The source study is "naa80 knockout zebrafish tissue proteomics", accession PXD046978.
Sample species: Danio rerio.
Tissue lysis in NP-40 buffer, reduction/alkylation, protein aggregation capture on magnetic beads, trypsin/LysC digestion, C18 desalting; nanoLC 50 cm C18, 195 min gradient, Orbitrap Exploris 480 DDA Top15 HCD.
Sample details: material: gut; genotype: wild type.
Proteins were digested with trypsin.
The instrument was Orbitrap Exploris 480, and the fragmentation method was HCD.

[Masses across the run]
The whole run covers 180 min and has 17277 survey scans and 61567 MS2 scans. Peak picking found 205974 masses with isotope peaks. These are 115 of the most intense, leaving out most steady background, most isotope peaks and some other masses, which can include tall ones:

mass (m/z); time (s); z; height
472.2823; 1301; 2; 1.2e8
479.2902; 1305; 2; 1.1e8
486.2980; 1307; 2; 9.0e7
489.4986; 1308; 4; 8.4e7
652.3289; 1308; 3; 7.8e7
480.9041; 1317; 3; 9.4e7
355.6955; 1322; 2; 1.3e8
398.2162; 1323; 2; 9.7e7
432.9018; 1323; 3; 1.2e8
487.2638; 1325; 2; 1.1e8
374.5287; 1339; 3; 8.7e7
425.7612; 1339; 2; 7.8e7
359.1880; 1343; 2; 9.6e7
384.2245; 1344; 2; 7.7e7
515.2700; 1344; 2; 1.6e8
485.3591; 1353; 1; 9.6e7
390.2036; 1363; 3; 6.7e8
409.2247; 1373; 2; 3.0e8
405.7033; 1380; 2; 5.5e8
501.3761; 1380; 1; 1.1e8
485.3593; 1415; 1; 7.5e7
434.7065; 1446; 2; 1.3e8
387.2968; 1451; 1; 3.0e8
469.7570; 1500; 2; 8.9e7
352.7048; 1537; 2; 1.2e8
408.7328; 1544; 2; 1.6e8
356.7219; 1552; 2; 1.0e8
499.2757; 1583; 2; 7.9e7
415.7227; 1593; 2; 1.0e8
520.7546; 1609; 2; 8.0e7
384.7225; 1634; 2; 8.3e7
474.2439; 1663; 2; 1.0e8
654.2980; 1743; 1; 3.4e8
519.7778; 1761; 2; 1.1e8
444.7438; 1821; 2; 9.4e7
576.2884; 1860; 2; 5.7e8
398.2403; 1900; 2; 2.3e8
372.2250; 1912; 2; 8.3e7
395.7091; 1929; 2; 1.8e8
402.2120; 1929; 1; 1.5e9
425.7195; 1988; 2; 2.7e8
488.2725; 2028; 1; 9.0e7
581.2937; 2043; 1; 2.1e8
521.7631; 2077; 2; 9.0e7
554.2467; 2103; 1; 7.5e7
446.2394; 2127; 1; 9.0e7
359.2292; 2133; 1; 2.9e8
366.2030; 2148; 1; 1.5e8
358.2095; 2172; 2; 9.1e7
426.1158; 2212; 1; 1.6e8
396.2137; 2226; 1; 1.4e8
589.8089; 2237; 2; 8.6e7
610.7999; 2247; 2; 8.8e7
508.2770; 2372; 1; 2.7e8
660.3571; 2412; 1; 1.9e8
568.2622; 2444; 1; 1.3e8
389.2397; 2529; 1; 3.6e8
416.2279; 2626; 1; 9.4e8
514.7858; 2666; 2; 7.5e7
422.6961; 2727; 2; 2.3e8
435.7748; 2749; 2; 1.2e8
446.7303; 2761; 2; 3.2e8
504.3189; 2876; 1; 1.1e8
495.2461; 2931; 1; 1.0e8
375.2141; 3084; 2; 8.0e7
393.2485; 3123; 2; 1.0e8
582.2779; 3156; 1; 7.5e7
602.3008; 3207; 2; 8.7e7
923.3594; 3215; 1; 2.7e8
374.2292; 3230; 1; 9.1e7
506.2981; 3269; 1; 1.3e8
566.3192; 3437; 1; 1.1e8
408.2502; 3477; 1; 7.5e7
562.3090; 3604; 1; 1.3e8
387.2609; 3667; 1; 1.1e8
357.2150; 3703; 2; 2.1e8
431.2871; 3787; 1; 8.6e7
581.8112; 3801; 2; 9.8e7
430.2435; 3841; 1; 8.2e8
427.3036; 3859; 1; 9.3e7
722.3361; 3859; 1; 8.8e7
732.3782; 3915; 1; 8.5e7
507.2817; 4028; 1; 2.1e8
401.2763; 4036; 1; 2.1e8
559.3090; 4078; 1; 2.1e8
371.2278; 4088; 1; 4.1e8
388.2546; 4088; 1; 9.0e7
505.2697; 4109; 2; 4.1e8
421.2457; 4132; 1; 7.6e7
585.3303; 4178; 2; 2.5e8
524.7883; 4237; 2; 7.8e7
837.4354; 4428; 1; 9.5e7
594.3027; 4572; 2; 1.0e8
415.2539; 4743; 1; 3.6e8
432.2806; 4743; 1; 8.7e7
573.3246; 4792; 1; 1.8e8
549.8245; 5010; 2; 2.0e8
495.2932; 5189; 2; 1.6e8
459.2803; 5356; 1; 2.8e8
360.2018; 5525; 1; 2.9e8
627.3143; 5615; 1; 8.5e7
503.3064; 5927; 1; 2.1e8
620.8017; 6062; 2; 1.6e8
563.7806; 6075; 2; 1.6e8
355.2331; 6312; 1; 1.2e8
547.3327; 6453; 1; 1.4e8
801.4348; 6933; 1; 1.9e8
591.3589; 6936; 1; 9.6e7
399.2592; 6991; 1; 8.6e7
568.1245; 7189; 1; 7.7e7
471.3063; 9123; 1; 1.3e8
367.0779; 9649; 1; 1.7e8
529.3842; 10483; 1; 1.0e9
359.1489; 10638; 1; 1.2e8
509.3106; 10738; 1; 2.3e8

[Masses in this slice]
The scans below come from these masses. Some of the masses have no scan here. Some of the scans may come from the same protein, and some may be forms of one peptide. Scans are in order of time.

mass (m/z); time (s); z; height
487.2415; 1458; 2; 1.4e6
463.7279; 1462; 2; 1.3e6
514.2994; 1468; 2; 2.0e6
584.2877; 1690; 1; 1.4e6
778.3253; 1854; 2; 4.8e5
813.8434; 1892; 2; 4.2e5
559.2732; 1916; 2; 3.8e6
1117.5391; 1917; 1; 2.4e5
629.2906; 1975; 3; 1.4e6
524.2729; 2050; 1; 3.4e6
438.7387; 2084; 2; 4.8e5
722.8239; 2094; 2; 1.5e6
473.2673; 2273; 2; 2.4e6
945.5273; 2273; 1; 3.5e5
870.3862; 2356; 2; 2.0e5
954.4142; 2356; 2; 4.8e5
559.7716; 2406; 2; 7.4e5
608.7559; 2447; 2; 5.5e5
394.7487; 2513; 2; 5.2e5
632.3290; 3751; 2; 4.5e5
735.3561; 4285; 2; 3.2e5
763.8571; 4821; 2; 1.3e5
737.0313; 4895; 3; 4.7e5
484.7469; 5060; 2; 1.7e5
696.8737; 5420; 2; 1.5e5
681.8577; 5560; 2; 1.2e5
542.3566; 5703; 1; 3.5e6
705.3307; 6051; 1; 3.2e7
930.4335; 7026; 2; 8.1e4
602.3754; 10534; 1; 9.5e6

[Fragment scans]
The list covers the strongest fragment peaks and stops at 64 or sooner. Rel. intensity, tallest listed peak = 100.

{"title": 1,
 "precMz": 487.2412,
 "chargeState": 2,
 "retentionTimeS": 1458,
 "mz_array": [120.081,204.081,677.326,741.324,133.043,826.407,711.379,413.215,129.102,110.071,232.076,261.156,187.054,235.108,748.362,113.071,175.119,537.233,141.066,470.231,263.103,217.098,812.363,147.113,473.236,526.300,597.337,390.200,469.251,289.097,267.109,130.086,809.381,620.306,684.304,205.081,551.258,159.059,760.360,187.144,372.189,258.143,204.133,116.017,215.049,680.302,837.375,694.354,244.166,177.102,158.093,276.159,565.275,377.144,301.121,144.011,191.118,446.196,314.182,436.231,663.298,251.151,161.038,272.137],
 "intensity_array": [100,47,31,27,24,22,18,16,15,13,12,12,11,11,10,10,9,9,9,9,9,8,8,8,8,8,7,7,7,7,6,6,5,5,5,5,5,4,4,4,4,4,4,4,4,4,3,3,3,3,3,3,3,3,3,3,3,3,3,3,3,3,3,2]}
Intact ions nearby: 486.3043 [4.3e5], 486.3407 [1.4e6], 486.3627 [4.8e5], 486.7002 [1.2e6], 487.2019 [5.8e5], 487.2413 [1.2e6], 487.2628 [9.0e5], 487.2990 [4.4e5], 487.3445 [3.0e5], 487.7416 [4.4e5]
Proposed sequence: FDNALHEK 99%
Source protein: Receptor expression-enhancing protein 5 (reep5, Q6PBX9)
Annotated peaks:
* 147.113 = y1+
* 276.159 = y2+
* 413.215 = y3+
* 526.300 = y4+
* 597.337 = y5+
* 711.379 = y6+
* 826.407 = y7+
* 263.103 = b2+
* 377.144 = b3+
* 129.102 = y1-H2O+
* 130.086 = y1-NH3+
* 258.143 = y2-H2O+
* 694.354 = y6-NH3+
* 809.381 = y7-NH3+
* 235.108 = a2+
* 436.231 = int(NALH)
* 110.071 = immonium H
* 120.081 = immonium F

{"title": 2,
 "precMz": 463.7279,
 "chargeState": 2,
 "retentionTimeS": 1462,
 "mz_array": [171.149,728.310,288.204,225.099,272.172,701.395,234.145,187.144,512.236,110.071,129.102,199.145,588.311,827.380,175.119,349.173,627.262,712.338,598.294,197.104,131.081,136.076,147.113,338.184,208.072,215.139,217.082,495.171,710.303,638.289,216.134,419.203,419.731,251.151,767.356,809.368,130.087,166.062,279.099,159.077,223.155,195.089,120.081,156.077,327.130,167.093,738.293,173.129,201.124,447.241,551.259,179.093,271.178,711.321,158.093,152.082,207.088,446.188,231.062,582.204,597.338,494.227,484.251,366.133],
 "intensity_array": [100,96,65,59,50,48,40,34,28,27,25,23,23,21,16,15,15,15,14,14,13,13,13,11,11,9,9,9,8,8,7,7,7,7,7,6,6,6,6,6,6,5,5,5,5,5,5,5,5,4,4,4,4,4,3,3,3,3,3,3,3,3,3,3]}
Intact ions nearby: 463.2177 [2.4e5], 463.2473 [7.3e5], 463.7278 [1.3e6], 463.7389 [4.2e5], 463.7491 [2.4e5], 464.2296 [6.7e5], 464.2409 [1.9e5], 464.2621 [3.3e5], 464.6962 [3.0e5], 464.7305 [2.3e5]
Proposed sequence: VVTDYDSK 99%
Source protein: Purine nucleoside phosphorylase (pnp6, Q1LWJ1)
Annotated peaks:
* 147.113 = y1+
* 234.145 = y2+
* 349.173 = y3+
* 512.236 = y4+
* 627.262 = y5+
* 728.310 = y6+
* 827.380 = y7+
* 199.145 = b2+
* 129.102 = y1-H2O+
* 130.087 = y1-NH3+
* 216.134 = y2-H2O+
* 494.227 = y4-H2O+
* 710.303 = y6-H2O+
* 809.368 = y7-H2O+
* 171.149 = a2+
* 366.133 = int(YDS)
* 495.171 = int(TDYD)
* 136.076 = immonium Y

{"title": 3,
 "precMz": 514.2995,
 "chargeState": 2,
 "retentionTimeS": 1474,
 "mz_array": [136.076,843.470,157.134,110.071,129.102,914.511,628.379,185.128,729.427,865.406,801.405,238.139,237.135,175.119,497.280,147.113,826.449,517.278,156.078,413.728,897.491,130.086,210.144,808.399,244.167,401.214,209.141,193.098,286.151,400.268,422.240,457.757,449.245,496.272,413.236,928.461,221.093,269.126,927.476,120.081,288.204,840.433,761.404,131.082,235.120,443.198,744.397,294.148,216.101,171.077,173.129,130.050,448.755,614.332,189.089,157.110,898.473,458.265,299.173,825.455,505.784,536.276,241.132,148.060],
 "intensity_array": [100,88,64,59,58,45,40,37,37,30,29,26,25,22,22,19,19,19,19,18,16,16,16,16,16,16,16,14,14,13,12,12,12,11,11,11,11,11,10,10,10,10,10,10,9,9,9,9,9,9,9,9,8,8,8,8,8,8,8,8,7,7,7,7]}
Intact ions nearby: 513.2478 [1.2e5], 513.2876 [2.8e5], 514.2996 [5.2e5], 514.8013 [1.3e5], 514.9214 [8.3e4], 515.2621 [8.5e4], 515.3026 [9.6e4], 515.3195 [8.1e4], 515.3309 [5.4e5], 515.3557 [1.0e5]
Proposed sequence: LANTDIRPK 99%
Source protein: Purine nucleoside phosphorylase (pnp6, Q1LWJ1)
Annotated peaks:
* 147.113 = y1+
* 244.167 = y2+
* 400.268 = y3+
* 628.379 = y5+
* 729.427 = y6+
* 843.470 = y7+
* 422.240 = y7++
* 914.511 = y8+
* 457.757 = y8++
* 185.128 = b2+
* 299.173 = b3+
* 129.102 = y1-H2O+
* 130.086 = y1-NH3+
* 825.455 = y7-H2O+
* 826.449 = y7-NH3+
* 413.236 = y7-H2O++
* 413.728 = y7-NH3++
* 897.491 = y8-NH3+
* 448.755 = y8-H2O++
* 449.245 = y8-NH3++
* 157.134 = a2+
* 505.784 = p-NH3++
* 216.101 = int(NT)

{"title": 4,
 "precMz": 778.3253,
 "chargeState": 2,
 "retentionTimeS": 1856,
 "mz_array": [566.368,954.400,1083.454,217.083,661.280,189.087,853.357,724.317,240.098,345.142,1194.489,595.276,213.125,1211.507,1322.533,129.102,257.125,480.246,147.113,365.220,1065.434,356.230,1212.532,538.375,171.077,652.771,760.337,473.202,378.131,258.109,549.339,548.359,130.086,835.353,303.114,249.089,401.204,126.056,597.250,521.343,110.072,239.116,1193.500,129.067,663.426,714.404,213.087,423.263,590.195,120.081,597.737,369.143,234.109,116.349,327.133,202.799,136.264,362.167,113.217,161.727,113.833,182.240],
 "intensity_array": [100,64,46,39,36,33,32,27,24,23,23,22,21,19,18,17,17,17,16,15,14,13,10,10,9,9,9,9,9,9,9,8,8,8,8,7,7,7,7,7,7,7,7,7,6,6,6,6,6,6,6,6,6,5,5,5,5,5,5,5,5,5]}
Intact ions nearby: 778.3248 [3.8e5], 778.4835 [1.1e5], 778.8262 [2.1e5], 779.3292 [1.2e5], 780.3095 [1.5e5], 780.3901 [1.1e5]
Proposed sequence: SEQQETEEDDFAK 99%
Source protein: Aspartate--tRNA ligase, cytoplasmic (dars1, A0AUR8)
Annotated peaks:
* 147.113 = y1+
* 365.220 = y3+
* 480.246 = y4+
* 595.276 = y5+
* 724.317 = y6+
* 853.357 = y7+
* 954.400 = y8+
* 1083.454 = y9+
* 1211.507 = y10+
* 217.083 = b2+
* 345.142 = b3+
* 473.202 = b4+
* 129.102 = y1-H2O+
* 130.086 = y1-NH3+
* 835.353 = y7-H2O+
* 1065.434 = y9-H2O+
* 1193.500 = y10-H2O+
* 1194.489 = y10-NH3+
* 597.250 = y10-H2O++
* 597.737 = y10-NH3++
* 1322.533 = y11-NH3+
* 661.280 = y11-H2O++
* 327.133 = b3-H2O+
* 189.087 = a2+
* 240.098 = int(EQ-H2O)
* 257.125 = int(QQ)
* 258.109 = int(EQ)
* 378.131 = int(DDF)
* 120.081 = immonium F

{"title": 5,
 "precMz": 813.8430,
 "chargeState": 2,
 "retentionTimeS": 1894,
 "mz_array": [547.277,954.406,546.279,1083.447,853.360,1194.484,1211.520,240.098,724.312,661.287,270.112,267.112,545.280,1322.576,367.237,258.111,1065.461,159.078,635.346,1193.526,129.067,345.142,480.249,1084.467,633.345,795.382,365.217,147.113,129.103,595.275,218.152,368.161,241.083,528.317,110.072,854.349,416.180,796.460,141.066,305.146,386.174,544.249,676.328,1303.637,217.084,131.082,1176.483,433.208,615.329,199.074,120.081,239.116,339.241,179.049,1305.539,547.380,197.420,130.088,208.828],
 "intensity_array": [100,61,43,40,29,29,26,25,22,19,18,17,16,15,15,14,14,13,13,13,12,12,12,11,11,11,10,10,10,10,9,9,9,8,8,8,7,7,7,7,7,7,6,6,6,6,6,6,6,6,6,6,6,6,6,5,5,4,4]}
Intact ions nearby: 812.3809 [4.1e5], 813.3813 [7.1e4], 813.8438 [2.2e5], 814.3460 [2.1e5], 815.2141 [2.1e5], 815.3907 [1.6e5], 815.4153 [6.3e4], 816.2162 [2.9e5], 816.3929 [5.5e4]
Relative to scan 4, the neutral mass is about 71.04 Da heavier. The peaks in common include that scan's y3+, y4+, y5+, y6+, y7+, y8+, y9+ and y10+. Shifted by that mass: scan 4's b3+ to 416.180 (b4+ here).
Proposed sequence: ASEQQETEEDDFAK 99%
Source protein: Aspartate--tRNA ligase, cytoplasmic (dars1, A0AUR8)
Annotated peaks:
* 147.113 = y1+
* 218.152 = y2+
* 365.217 = y3+
* 480.249 = y4+
* 595.275 = y5+
* 724.312 = y6+
* 853.360 = y7+
* 954.406 = y8+
* 1083.447 = y9+
* 1211.520 = y10+
* 159.078 = b2+
* 416.180 = b4+
* 129.103 = y1-H2O+
* 130.088 = y1-NH3+
* 1194.484 = y10-NH3+
* 661.287 = y11-H2O++
* 141.066 = b2-H2O+
* 270.112 = b3-H2O+
* 131.082 = a2+
* 199.074 = int(SE-H2O)
* 217.084 = int(SE)
* 240.098 = int(EQ-H2O)
* 258.111 = int(EQ)
* 345.142 = int(SEQ)
* 120.081 = immonium F

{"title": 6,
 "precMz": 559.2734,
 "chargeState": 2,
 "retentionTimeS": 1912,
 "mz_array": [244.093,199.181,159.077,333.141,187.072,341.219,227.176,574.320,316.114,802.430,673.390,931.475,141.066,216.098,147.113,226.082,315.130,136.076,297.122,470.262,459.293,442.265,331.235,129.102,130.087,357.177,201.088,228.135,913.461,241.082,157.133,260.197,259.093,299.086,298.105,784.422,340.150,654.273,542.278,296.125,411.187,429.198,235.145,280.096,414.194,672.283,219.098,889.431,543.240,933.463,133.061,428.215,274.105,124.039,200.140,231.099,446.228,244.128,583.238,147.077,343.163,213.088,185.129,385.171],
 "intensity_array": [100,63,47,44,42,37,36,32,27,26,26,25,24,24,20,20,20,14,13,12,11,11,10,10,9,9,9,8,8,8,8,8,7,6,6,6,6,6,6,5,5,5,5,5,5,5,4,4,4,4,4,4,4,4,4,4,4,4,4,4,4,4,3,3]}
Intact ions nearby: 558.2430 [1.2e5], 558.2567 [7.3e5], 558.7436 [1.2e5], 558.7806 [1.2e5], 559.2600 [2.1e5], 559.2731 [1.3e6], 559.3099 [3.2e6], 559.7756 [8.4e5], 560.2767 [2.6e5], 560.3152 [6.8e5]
Proposed sequence: GEEEVDQAIK 99%
Source protein: 4-trimethylaminobutyraldehyde dehydrogenase A (aldh9a1a, Q7ZVB2)
Annotated peaks:
* 147.113 = y1+
* 260.197 = y2+
* 331.235 = y3+
* 459.293 = y4+
* 574.320 = y5+
* 673.390 = y6+
* 802.430 = y7+
* 931.475 = y8+
* 187.072 = b2+
* 316.114 = b3+
* 129.102 = y1-H2O+
* 130.087 = y1-NH3+
* 442.265 = y4-NH3+
* 784.422 = y7-H2O+
* 913.461 = y8-H2O+
* 298.105 = b3-H2O+
* 159.077 = a2+
* 315.130 = int(DQA)
* 343.163 = int(VDQ)
* 428.215 = int(DQAI)

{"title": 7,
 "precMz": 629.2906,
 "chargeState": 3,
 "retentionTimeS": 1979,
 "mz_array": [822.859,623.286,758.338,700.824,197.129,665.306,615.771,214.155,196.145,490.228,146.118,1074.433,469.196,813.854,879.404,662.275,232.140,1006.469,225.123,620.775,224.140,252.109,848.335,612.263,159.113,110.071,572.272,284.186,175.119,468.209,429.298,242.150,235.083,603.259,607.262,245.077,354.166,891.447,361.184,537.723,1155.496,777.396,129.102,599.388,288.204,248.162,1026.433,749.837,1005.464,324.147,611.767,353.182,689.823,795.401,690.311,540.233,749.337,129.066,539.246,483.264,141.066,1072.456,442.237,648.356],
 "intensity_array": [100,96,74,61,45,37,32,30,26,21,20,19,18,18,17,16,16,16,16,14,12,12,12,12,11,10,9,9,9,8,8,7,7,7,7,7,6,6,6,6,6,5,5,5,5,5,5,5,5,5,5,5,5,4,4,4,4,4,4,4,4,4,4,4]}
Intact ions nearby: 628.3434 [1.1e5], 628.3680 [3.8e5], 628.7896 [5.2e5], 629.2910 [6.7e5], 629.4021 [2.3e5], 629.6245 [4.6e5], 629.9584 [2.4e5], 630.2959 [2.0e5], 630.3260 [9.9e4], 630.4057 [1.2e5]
Proposed sequence: QLEDAVRPEGEGDEEGR 99%
Source protein: Aspartate--tRNA ligase, cytoplasmic (dars1, A0AUR8)
Annotated peaks:
* 175.119 = y1+
* 232.140 = y2+
* 361.184 = y3+
* 490.228 = y4+
* 662.275 = y6+
* 848.335 = y8+
* 1074.433 = y10+
* 537.723 = y10++
* 615.771 = y11++
* 665.306 = y12++
* 700.824 = y13++
* 758.338 = y14++
* 822.859 = y15++
* 879.404 = y16++
* 242.150 = b2+
* 607.262 = y11-NH3++
* 749.337 = y14-H2O++
* 813.854 = y15-H2O++
* 224.140 = b2-H2O+
* 225.123 = b2-NH3+
* 353.182 = b3-H2O+
* 354.166 = b3-NH3+
* 468.209 = b4-H2O+
* 469.196 = b4-NH3+
* 539.246 = b5-H2O+
* 540.233 = b5-NH3+
* 795.401 = b7-NH3+
* 689.823 = b13-H2O++
* 690.311 = b13-NH3++
* 214.155 = a2+
* 623.286 = p-H2O+++
* 245.077 = int(ED)
* 749.837 = y14-H2O++ 13C

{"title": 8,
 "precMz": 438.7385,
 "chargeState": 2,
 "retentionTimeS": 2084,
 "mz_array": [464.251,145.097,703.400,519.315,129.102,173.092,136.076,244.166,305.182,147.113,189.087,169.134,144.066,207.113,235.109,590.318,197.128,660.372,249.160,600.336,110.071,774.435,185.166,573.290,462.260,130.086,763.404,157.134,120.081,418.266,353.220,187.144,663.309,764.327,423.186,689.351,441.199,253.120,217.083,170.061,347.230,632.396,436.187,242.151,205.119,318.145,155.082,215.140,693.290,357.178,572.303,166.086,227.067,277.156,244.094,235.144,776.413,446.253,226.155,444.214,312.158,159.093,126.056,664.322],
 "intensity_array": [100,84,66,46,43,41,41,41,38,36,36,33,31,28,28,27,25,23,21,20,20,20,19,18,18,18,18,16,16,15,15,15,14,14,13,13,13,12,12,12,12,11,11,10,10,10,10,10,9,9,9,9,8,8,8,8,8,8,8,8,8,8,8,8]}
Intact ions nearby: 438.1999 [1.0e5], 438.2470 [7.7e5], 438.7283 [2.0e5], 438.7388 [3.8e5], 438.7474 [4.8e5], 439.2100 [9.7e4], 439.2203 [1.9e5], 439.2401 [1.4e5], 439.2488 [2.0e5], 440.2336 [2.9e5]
Proposed sequence: EDITIGTK 99%
Source protein: Transmembrane emp24 domain-containing protein 7 (tmed7, F1RAM9)
Annotated peaks:
* 147.113 = y1+
* 305.182 = y3+
* 418.266 = y4+
* 519.315 = y5+
* 632.396 = y6+
* 129.102 = y1-H2O+
* 130.086 = y1-NH3+
* 227.067 = b2-H2O+
* 441.199 = b4-H2O+
* 217.083 = a2+

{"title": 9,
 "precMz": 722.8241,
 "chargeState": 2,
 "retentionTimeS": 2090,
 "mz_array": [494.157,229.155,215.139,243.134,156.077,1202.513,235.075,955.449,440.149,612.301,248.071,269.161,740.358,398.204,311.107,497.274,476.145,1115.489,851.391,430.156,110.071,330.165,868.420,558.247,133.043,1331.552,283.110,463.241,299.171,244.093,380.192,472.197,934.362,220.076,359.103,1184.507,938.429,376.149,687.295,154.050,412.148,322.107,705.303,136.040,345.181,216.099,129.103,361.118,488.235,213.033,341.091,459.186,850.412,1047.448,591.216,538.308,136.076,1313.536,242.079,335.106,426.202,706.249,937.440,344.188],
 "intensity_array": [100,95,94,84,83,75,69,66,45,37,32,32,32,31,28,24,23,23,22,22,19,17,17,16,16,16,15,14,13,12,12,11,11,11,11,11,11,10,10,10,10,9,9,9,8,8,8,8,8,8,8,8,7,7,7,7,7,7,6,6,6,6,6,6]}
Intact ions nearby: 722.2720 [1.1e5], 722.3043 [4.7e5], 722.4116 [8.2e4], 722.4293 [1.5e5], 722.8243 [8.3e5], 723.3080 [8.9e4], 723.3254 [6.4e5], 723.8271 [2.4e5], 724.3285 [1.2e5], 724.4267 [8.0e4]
Proposed sequence: IESC[Carbamidomethyl]SQQDVELH 99%
Source protein: Aspartate--tRNA ligase, cytoplasmic (dars1, A0AUR8)
Annotated peaks:
* 156.077 = y1+
* 269.161 = y2+
* 398.204 = y3+
* 497.274 = y4+
* 612.301 = y5+
* 740.358 = y6+
* 868.420 = y7+
* 955.449 = y8+
* 1115.489 = y9+
* 558.247 = y9++
* 1202.513 = y10+
* 1331.552 = y11+
* 243.134 = b2+
* 330.165 = b3+
* 1047.448 = b9+
* 380.192 = y3-H2O+
* 850.412 = y7-H2O+
* 851.391 = y7-NH3+
* 426.202 = y7-NH3++
* 937.440 = y8-H2O+
* 938.429 = y8-NH3+
* 1184.507 = y10-H2O+
* 1313.536 = y11-H2O+
* 215.139 = a2+
* 216.099 = int(SQ)
* 220.076 = int(SC[Carbamidomethyl]-CO)
* 244.093 = int(QD)
* 248.071 = int(SC[Carbamidomethyl])
* 459.186 = int(SQQD)
* 110.071 = immonium H
* 133.043 = immonium C(cam)

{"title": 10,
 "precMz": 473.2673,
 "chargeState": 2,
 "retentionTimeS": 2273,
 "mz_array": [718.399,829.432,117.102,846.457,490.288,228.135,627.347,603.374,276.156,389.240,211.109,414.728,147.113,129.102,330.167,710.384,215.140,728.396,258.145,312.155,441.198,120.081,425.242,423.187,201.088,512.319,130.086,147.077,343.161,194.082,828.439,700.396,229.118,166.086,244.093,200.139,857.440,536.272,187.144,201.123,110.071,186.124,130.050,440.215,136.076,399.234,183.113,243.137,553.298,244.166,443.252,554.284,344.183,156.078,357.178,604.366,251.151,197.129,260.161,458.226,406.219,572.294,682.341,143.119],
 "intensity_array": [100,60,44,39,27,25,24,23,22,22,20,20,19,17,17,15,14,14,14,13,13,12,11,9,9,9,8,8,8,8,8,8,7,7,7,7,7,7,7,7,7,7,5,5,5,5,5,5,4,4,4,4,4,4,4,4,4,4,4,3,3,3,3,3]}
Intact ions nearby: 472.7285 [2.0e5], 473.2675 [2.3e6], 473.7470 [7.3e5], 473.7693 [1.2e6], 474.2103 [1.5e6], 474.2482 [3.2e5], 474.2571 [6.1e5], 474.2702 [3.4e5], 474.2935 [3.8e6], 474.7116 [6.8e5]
Proposed sequence: VQDLTLEK 99%
Source protein: Aspartate--tRNA ligase, cytoplasmic (dars1, A0AUR8)
Annotated peaks:
* 147.113 = y1+
* 276.156 = y2+
* 389.240 = y3+
* 490.288 = y4+
* 603.374 = y5+
* 718.399 = y6+
* 846.457 = y7+
* 228.135 = b2+
* 343.161 = b3+
* 129.102 = y1-H2O+
* 130.086 = y1-NH3+
* 258.145 = y2-H2O+
* 828.439 = y7-H2O+
* 829.432 = y7-NH3+
* 414.728 = y7-H2O++
* 211.109 = b2-NH3+
* 200.139 = a2+
* 187.144 = int(LT-CO)
* 197.129 = int(LT-H2O)
* 201.123 = int(DL-CO)
* 215.140 = int(LT)
* 229.118 = int(DL)
* 244.093 = int(QD)
* 312.155 = int(DLT-H2O)
* 330.167 = int(DLT)
* 344.183 = int(TLE)
* 357.178 = int(QDL)
* 443.252 = int(DLTL)
* 458.226 = int(QDLT)

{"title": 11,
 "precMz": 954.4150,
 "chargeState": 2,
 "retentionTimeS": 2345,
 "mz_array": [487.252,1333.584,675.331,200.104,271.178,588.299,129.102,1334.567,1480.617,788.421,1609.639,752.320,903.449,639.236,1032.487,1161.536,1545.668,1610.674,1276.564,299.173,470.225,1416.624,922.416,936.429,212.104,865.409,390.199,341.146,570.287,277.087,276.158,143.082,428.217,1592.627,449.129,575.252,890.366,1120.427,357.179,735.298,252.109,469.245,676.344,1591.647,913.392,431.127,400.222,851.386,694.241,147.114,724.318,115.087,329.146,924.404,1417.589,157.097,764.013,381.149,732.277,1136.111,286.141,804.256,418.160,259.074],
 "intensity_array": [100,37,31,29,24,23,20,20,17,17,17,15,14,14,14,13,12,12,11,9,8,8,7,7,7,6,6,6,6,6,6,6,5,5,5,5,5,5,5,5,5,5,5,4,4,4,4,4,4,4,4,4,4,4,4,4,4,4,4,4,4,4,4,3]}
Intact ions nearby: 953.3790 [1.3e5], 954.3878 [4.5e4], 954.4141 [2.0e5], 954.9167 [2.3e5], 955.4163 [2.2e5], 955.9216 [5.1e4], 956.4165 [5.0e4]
Proposed sequence: AAGVEM[Oxidation]GDEEDLSTPNEK 99%
Source protein: Aspartate--tRNA ligase, cytoplasmic (dars1, A0AUR8)
Annotated peaks:
* 147.114 = y1+
* 276.158 = y2+
* 390.199 = y3+
* 487.252 = y4+
* 588.299 = y5+
* 675.331 = y6+
* 788.421 = y7+
* 903.449 = y8+
* 1032.487 = y9+
* 1161.536 = y10+
* 1276.564 = y11+
* 1333.584 = y12+
* 1480.617 = y13+
* 1609.639 = y14+
* 143.082 = b2+
* 200.104 = b3+
* 299.173 = b4+
* 428.217 = b5+
* 575.252 = b6+
* 1120.427 = b11+
* 129.102 = y1-H2O+
* 469.245 = y4-H2O+
* 470.225 = y4-NH3+
* 570.287 = y5-H2O+
* 1416.624 = y13-CH4SO+
* 1545.668 = y14-CH4SO+
* 1591.647 = y14-H2O+
* 1592.627 = y14-NH3+
* 115.087 = a2+
* 271.178 = a4+
* 400.222 = a5+
* 922.416 = p-CH4SO++
* 157.097 = int(GV)
* 212.104 = int(PN)
* 259.074 = int(EM[Oxidation]-H2O)
* 277.087 = int(EM[Oxidation])
* 286.141 = int(GVE)
* 341.146 = int(PNE)
* 357.179 = int(AGVE)

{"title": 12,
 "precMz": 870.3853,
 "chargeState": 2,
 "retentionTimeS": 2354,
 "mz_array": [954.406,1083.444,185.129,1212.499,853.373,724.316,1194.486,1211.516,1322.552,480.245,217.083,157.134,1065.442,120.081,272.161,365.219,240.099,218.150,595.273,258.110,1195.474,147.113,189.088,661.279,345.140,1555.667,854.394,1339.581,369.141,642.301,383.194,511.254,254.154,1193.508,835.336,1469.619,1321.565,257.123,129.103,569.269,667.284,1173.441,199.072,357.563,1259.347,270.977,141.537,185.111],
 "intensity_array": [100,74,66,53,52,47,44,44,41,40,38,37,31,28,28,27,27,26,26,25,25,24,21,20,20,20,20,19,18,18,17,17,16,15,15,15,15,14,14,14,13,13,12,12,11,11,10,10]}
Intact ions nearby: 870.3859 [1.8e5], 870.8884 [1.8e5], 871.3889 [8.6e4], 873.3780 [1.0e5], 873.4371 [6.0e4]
Compared with scan 5, the neutral mass is about 113.08 Da heavier. Shared peaks include scan 5's y2+, y3+, y4+, y5+, y6+, y8+, y9+ and y10+. Moved by the same mass: scan 5's b2+ to 272.161 (b3+ here).
Proposed sequence: LASEQQETEEDDFAK 99%
Source protein: Aspartate--tRNA ligase, cytoplasmic (dars1, A0AUR8)
Annotated peaks:
* 147.113 = y1+
* 218.150 = y2+
* 365.219 = y3+
* 480.245 = y4+
* 595.273 = y5+
* 724.316 = y6+
* 954.406 = y8+
* 1083.444 = y9+
* 1211.516 = y10+
* 1339.581 = y11+
* 185.129 = b2+
* 272.161 = b3+
* 129.103 = y1-H2O+
* 1065.442 = y9-H2O+
* 1193.508 = y10-H2O+
* 1194.486 = y10-NH3+
* 1321.565 = y11-H2O+
* 1322.552 = y11-NH3+
* 661.279 = y11-H2O++
* 254.154 = b3-H2O+
* 383.194 = b4-H2O+
* 511.254 = b5-H2O+
* 157.134 = a2+
* 189.088 = int(SE-CO)
* 199.072 = int(SE-H2O)
* 217.083 = int(SE)
* 240.099 = int(EQ-H2O)
* 257.123 = int(QQ)
* 258.110 = int(EQ)
* 345.140 = int(SEQ)
* 120.081 = immonium F

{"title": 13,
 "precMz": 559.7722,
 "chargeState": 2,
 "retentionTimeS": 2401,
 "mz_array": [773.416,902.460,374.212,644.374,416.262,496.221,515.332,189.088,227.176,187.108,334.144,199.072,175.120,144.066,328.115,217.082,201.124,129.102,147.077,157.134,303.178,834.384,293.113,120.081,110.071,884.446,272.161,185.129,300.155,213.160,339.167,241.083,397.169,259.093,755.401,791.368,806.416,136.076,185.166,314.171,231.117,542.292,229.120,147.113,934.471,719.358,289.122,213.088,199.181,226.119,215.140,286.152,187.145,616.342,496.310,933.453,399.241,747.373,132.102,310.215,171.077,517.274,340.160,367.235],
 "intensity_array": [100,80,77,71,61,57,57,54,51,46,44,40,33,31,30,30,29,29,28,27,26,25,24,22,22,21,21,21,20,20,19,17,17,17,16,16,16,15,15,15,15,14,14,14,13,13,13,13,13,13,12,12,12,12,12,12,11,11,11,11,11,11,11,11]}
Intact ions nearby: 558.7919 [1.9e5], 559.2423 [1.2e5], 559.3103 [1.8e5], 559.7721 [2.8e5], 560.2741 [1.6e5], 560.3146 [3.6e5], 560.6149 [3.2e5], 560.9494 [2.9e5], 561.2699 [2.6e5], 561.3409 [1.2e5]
Proposed sequence: DTEEEVLQR 99%
Source protein: 4-trimethylaminobutyraldehyde dehydrogenase A (aldh9a1a, Q7ZVB2)
Annotated peaks:
* 175.120 = y1+
* 303.178 = y2+
* 416.262 = y3+
* 515.332 = y4+
* 644.374 = y5+
* 773.416 = y6+
* 902.460 = y7+
* 217.082 = b2+
* 286.152 = y2-NH3+
* 755.401 = y6-H2O+
* 884.446 = y7-H2O+
* 199.072 = b2-H2O+
* 328.115 = b3-H2O+
* 189.088 = a2+

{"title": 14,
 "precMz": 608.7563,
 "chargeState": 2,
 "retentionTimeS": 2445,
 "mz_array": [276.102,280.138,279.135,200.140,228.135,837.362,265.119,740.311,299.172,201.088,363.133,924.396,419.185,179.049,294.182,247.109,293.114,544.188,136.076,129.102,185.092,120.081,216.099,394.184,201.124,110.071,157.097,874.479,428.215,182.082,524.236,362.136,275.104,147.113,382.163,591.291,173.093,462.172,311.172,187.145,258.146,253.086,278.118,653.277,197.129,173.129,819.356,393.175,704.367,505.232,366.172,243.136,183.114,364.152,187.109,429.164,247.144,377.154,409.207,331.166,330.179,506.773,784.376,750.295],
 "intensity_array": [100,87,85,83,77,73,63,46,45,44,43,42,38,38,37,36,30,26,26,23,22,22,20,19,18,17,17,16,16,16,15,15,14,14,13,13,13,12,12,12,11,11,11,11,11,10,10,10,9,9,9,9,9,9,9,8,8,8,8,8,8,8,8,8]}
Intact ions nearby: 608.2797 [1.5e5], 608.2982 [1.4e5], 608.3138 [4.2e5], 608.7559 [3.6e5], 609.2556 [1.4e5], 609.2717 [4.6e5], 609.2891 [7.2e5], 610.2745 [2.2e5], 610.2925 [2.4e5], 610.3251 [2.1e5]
Proposed sequence: EYSPSEDDFK 99%
Source protein: Dipeptidyl peptidase 9 (dpp9, A0A2R8QP51)
Annotated peaks:
* 147.113 = y1+
* 294.182 = y2+
* 409.207 = y3+
* 524.236 = y4+
* 653.277 = y5+
* 740.311 = y6+
* 837.362 = y7+
* 419.185 = y7++
* 924.396 = y8+
* 293.114 = b2+
* 129.102 = y1-H2O+
* 819.356 = y7-H2O+
* 275.104 = b2-H2O+
* 362.136 = b3-H2O+
* 265.119 = a2+
* 429.164 = int(PSED)
* 544.188 = int(PSEDD)
* 120.081 = immonium F
* 136.076 = immonium Y

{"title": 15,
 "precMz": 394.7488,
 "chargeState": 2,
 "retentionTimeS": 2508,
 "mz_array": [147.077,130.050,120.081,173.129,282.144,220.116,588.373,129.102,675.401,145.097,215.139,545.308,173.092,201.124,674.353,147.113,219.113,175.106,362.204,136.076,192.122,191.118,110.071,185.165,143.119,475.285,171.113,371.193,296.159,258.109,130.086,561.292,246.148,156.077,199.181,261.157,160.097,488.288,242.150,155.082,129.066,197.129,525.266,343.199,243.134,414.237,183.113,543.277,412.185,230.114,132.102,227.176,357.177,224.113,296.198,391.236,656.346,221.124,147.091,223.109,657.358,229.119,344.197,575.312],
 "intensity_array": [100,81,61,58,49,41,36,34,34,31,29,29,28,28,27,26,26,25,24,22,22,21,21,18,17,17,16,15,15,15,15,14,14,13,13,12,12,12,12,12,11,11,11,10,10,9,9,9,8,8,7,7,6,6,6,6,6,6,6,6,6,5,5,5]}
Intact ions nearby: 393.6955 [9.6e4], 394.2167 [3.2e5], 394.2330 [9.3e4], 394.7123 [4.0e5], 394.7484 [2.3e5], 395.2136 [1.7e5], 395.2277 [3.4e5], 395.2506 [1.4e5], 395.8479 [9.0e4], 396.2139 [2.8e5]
Proposed sequence: LSLITNK 99%
Source protein: Purine nucleoside phosphorylase (pnp6, Q1LWJ1)
Annotated peaks:
* 147.113 = y1+
* 261.157 = y2+
* 362.204 = y3+
* 475.285 = y4+
* 588.373 = y5+
* 675.401 = y6+
* 201.124 = b2+
* 129.102 = y1-H2O+
* 130.086 = y1-NH3+
* 344.197 = y3-H2O+
* 183.113 = b2-H2O+
* 296.198 = b3-H2O+
* 173.129 = a2+

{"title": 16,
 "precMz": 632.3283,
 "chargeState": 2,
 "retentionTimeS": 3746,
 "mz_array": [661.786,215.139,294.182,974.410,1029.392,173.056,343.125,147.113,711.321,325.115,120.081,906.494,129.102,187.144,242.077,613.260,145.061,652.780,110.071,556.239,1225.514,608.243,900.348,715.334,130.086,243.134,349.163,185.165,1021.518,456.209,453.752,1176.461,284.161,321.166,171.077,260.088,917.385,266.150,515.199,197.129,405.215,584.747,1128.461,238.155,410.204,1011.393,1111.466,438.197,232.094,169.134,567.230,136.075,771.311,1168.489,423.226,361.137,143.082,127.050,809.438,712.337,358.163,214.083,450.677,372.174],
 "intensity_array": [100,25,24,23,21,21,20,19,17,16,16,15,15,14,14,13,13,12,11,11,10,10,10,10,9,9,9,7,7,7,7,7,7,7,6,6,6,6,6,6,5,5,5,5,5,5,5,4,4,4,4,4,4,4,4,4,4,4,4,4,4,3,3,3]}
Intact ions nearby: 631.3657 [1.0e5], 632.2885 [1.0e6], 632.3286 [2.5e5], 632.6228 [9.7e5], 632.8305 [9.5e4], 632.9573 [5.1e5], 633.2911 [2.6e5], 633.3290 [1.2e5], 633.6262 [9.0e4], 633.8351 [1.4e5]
Proposed sequence: LEDPEGTVLYK 90%
Source protein: Transmembrane emp24 domain-containing protein 7 (tmed7, F1RAM9)
Annotated peaks:
* 147.113 = y1+
* 809.438 = y7+
* 906.494 = y8+
* 453.752 = y8++
* 1021.518 = y9+
* 243.134 = b2+
* 358.163 = b3+
* 129.102 = y1-H2O+
* 130.086 = y1-NH3+
* 215.139 = a2+
* 136.075 = immonium Y

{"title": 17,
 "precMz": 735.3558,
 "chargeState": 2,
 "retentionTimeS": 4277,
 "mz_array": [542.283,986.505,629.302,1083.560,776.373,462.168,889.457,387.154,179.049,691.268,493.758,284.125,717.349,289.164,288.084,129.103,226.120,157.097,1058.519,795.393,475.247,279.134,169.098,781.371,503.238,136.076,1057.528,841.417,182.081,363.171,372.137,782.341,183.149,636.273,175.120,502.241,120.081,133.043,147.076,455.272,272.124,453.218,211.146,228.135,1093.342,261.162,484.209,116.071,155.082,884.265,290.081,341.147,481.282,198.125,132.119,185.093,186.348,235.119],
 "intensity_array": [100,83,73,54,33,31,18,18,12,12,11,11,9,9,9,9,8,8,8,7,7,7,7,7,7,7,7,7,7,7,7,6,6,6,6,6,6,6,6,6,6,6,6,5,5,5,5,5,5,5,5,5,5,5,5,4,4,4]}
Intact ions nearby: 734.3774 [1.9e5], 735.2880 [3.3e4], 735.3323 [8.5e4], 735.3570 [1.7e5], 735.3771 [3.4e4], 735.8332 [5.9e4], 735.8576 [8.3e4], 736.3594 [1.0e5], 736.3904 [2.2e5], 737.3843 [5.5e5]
Proposed sequence: VGDDPPLFPNENR 99%
Source protein: Transmembrane emp24 domain-containing protein 7 (tmed7, F1RAM9)
Annotated peaks:
* 175.120 = y1+
* 289.164 = y2+
* 629.302 = y5+
* 776.373 = y6+
* 889.457 = y7+
* 986.505 = y8+
* 493.758 = y8++
* 1083.560 = y9+
* 542.283 = y9++
* 157.097 = b2+
* 272.124 = b3+
* 387.154 = b4+
* 484.209 = b5+
* 841.417 = b8+
* 129.103 = a2+
* 183.149 = int(PL-CO)
* 211.146 = int(PL)
* 261.162 = int(LF)
* 288.084 = int(GDD)
* 341.147 = int(PNE)
* 120.081 = immonium F

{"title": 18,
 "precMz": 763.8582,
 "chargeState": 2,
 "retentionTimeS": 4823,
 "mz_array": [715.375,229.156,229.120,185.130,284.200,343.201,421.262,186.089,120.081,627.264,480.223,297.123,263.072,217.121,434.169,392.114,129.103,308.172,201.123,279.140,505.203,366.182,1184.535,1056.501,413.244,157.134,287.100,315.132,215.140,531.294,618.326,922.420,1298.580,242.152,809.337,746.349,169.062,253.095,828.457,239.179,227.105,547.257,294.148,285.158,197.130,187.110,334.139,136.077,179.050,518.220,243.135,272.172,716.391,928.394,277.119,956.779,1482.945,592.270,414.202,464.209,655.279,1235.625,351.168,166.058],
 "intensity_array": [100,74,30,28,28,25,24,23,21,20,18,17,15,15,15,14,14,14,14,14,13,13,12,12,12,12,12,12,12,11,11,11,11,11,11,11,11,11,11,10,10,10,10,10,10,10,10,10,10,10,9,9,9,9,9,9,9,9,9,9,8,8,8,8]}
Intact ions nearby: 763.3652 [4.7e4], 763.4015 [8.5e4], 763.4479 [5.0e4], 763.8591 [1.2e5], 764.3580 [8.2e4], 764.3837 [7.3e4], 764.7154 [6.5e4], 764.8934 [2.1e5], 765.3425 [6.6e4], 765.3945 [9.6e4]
Proposed sequence: DHINM[Oxidation]PGFAGQNPL 99%
Source protein: Purine nucleoside phosphorylase (pnp6, Q1LWJ1)
Annotated peaks:
* 229.156 = y2+
* 343.201 = y3+
* 253.095 = b2+
* 366.182 = b3+
* 480.223 = b4+
* 627.264 = b5+
* 928.394 = b8+
* 1184.535 = b11+
* 1298.580 = b12+
* 120.081 = immonium F

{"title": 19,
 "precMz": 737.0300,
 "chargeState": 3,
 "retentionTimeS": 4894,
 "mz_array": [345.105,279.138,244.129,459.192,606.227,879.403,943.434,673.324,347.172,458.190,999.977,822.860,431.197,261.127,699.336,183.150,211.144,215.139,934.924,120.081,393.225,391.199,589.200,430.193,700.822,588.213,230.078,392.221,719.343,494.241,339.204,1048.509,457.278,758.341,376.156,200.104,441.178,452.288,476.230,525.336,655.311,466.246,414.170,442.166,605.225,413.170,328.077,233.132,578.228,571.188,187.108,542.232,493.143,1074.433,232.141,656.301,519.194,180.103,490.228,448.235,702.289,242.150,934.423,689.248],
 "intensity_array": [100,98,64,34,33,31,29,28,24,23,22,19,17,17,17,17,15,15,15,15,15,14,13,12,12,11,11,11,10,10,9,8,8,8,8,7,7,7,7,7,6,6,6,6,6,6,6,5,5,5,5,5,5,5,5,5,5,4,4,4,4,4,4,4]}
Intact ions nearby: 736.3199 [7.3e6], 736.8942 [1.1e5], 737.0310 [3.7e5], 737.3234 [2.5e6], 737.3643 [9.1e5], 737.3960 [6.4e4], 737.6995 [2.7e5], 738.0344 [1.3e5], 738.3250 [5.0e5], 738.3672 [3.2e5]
Compared with scan 7, the neutral mass is about 323.22 Da heavier. Recurring here: that scan's y2+, y4+, y10+, y13++, y14++, y15++ and y16++.
Proposed sequence: LPLQLEDAVRPEGEGDEEGR 99%
Source protein: Aspartate--tRNA ligase, cytoplasmic (dars1, A0AUR8)
Annotated peaks:
* 232.141 = y2+
* 490.228 = y4+
* 1074.433 = y10+
* 700.822 = y13++
* 758.341 = y14++
* 822.860 = y15++
* 879.403 = y16++
* 943.434 = y17++
* 999.977 = y18++
* 1048.509 = y19++
* 699.336 = y19+++
* 211.144 = b2+
* 452.288 = b4+
* 656.301 = y12-H2O++
* 934.423 = y17-H2O++
* 934.924 = y17-NH3++
* 183.150 = a2+
* 339.204 = int(PLQ)
* 413.170 = int(PEGE)

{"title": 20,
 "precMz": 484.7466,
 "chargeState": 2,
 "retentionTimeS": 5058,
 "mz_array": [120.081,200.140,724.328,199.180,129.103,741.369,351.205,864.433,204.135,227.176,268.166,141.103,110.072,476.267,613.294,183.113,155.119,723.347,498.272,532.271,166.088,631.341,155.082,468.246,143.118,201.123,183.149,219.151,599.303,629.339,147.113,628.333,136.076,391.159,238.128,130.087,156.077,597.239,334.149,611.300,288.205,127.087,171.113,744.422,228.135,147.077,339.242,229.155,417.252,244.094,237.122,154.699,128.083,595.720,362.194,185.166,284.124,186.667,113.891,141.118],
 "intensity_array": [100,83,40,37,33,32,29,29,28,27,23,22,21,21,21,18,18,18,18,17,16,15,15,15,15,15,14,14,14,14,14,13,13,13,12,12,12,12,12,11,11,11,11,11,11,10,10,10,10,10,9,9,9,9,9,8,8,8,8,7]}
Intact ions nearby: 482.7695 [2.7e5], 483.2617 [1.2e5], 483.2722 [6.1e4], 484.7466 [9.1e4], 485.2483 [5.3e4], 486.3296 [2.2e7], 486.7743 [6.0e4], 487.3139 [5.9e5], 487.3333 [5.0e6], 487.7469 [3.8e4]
Proposed sequence: NIQDFFGK 99%
Source protein: dipeptidase E (si:dkey-69o16.5, A0A8M3BCA8)
Annotated peaks:
* 147.113 = y1+
* 204.135 = y2+
* 351.205 = y3+
* 498.272 = y4+
* 613.294 = y5+
* 741.369 = y6+
* 228.135 = b2+
* 129.103 = y1-H2O+
* 130.087 = y1-NH3+
* 723.347 = y6-H2O+
* 724.328 = y6-NH3+
* 200.140 = a2+
* 391.159 = int(QDF)
* 120.081 = immonium F

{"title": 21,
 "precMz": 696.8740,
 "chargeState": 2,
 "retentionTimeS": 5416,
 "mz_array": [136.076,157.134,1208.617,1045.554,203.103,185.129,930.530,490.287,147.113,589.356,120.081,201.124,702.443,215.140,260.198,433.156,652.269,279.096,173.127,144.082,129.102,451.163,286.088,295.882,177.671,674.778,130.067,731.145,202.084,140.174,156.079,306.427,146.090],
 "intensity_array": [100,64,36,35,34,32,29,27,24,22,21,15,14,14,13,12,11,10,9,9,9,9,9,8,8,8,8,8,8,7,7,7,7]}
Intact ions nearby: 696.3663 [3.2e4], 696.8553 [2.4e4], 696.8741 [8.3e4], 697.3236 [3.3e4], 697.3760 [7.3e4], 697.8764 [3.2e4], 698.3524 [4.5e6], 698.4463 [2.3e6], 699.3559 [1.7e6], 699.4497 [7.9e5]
Proposed sequence: ALYDNNLVTEIK 99%
Source protein: dipeptidase E (si:dkey-69o16.5, A0A8M3BCA8)
Annotated peaks:
* 147.113 = y1+
* 260.198 = y2+
* 490.287 = y4+
* 589.356 = y5+
* 702.443 = y6+
* 930.530 = y8+
* 1045.554 = y9+
* 1208.617 = y10+
* 185.129 = b2+
* 129.102 = y1-H2O+
* 157.134 = a2+
* 173.127 = int(VT-CO)
* 201.124 = int(VT)
* 279.096 = int(YD)
* 136.076 = immonium Y

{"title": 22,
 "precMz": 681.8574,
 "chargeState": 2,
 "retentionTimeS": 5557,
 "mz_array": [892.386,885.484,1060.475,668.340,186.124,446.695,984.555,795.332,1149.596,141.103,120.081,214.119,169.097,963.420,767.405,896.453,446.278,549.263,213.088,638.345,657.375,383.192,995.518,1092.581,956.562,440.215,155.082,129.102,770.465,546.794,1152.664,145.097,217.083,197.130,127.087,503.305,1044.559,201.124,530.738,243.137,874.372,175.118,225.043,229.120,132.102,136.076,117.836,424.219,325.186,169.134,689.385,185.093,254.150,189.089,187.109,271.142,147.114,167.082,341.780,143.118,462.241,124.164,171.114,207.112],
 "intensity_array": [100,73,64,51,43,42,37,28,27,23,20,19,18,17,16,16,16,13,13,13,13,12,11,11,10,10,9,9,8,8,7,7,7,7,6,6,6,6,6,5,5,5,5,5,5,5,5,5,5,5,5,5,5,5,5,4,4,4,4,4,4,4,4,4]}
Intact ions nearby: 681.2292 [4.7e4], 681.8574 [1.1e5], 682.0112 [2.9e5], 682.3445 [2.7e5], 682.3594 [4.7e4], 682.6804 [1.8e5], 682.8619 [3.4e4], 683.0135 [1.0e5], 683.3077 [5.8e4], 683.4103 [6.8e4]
Proposed sequence: NVGPVEVPFGGYK 99%
Source protein: 4-trimethylaminobutyraldehyde dehydrogenase A (aldh9a1a, Q7ZVB2)
Annotated peaks:
* 147.114 = y1+
* 424.219 = y4+
* 668.340 = y6+
* 767.405 = y7+
* 896.453 = y8+
* 995.518 = y9+
* 1092.581 = y10+
* 546.794 = y10++
* 1149.596 = y11+
* 214.119 = b2+
* 271.142 = b3+
* 129.102 = y1-H2O+
* 440.215 = y8-NH3++
* 186.124 = a2+
* 254.150 = int(VGP)
* 383.192 = int(GPVE)
* 120.081 = immonium F
* 136.076 = immonium Y

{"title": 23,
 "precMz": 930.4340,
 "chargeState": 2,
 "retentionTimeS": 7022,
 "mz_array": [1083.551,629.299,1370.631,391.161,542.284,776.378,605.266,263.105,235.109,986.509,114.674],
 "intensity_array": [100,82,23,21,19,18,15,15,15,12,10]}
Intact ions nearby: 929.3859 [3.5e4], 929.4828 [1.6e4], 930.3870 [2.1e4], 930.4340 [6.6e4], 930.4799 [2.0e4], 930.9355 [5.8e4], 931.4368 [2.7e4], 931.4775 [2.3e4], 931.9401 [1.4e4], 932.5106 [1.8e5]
Against scan 17, the neutral mass is about 390.16 Da heavier. Recurring here: that scan's y5+, y6+, y8+, y9+ and y9++.
Proposed sequence: DFQVGDDPPLFPNENR 90%
Source protein: Transmembrane emp24 domain-containing protein 7 (tmed7, F1RAM9)
Annotated peaks:
* 629.299 = y5+
* 776.378 = y6+
* 986.509 = y8+
* 1083.551 = y9+
* 542.284 = y9++
* 1370.631 = y12+
* 263.105 = b2+
* 391.161 = b3+
* 235.109 = a2+

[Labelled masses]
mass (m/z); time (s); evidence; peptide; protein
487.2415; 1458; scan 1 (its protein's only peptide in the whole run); FDNALHEK; reep5 (rests on one peptide)
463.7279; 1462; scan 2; VVTDYDSK; pnp6
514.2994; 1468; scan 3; LANTDIRPK; pnp6
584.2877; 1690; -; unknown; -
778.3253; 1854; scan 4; SEQQETEEDDFAK; dars1
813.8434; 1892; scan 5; ASEQQETEEDDFAK; dars1
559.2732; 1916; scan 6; GEEEVDQAIK; aldh9a1a
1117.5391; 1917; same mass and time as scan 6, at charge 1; GEEEVDQAIK; aldh9a1a
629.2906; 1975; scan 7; QLEDAVRPEGEGDEEGR; dars1
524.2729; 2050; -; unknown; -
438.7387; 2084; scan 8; EDITIGTK; tmed7
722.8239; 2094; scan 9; IESC[Carbamidomethyl]SQQDVELH; dars1
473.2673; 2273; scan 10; VQDLTLEK; dars1
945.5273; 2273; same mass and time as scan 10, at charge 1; VQDLTLEK; dars1
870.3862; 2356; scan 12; LASEQQETEEDDFAK; dars1
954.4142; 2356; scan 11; AAGVEM[Oxidation]GDEEDLSTPNEK; dars1
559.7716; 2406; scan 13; DTEEEVLQR; aldh9a1a
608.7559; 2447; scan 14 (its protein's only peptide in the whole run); EYSPSEDDFK; dpp9 (rests on one peptide)
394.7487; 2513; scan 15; LSLITNK; pnp6
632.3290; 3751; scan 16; LEDPEGTVLYK; tmed7
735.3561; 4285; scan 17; VGDDPPLFPNENR; tmed7
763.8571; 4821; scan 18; DHINM[Oxidation]PGFAGQNPL; pnp6
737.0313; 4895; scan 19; LPLQLEDAVRPEGEGDEEGR; dars1
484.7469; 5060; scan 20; NIQDFFGK; si:dkey-69o16.5
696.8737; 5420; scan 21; ALYDNNLVTEIK; si:dkey-69o16.5
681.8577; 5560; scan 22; NVGPVEVPFGGYK; aldh9a1a
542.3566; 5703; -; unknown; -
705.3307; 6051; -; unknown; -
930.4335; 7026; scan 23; DFQVGDDPPLFPNENR; tmed7
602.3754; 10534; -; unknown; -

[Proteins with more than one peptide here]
- Scans 2, 3, 15 and 18: 4 peptides of Purine nucleoside phosphorylase (pnp6, Q1LWJ1). These scans cover residues 22-30, 138-151 and 242-256 of its 286 residues.
- Scans 4, 5, 7, 9, 10, 11, 12 and 19: 8 peptides of Aspartate--tRNA ligase, cytoplasmic (dars1, A0AUR8). These scans cover residues 42-56, 78-85, 157-168, 182-201 and 387-404 of its 531 residues.
- Scans 6, 13 and 22: 3 peptides of 4-trimethylaminobutyraldehyde dehydrogenase A (aldh9a1a, Q7ZVB2). These scans cover residues 61-70, 417-425 and 463-475 of its 508 residues.
- Scans 8, 16, 17 and 23: 4 peptides of Transmembrane emp24 domain-containing protein 7 (tmed7, F1RAM9). These scans cover residues 43-50, 69-79 and 117-132 of its 216 residues.
- Scans 20 and 21: 2 peptides of dipeptidase E (si:dkey-69o16.5, A0A8M3BCA8). These scans cover residues 25-32 and 97-108 of its 240 residues.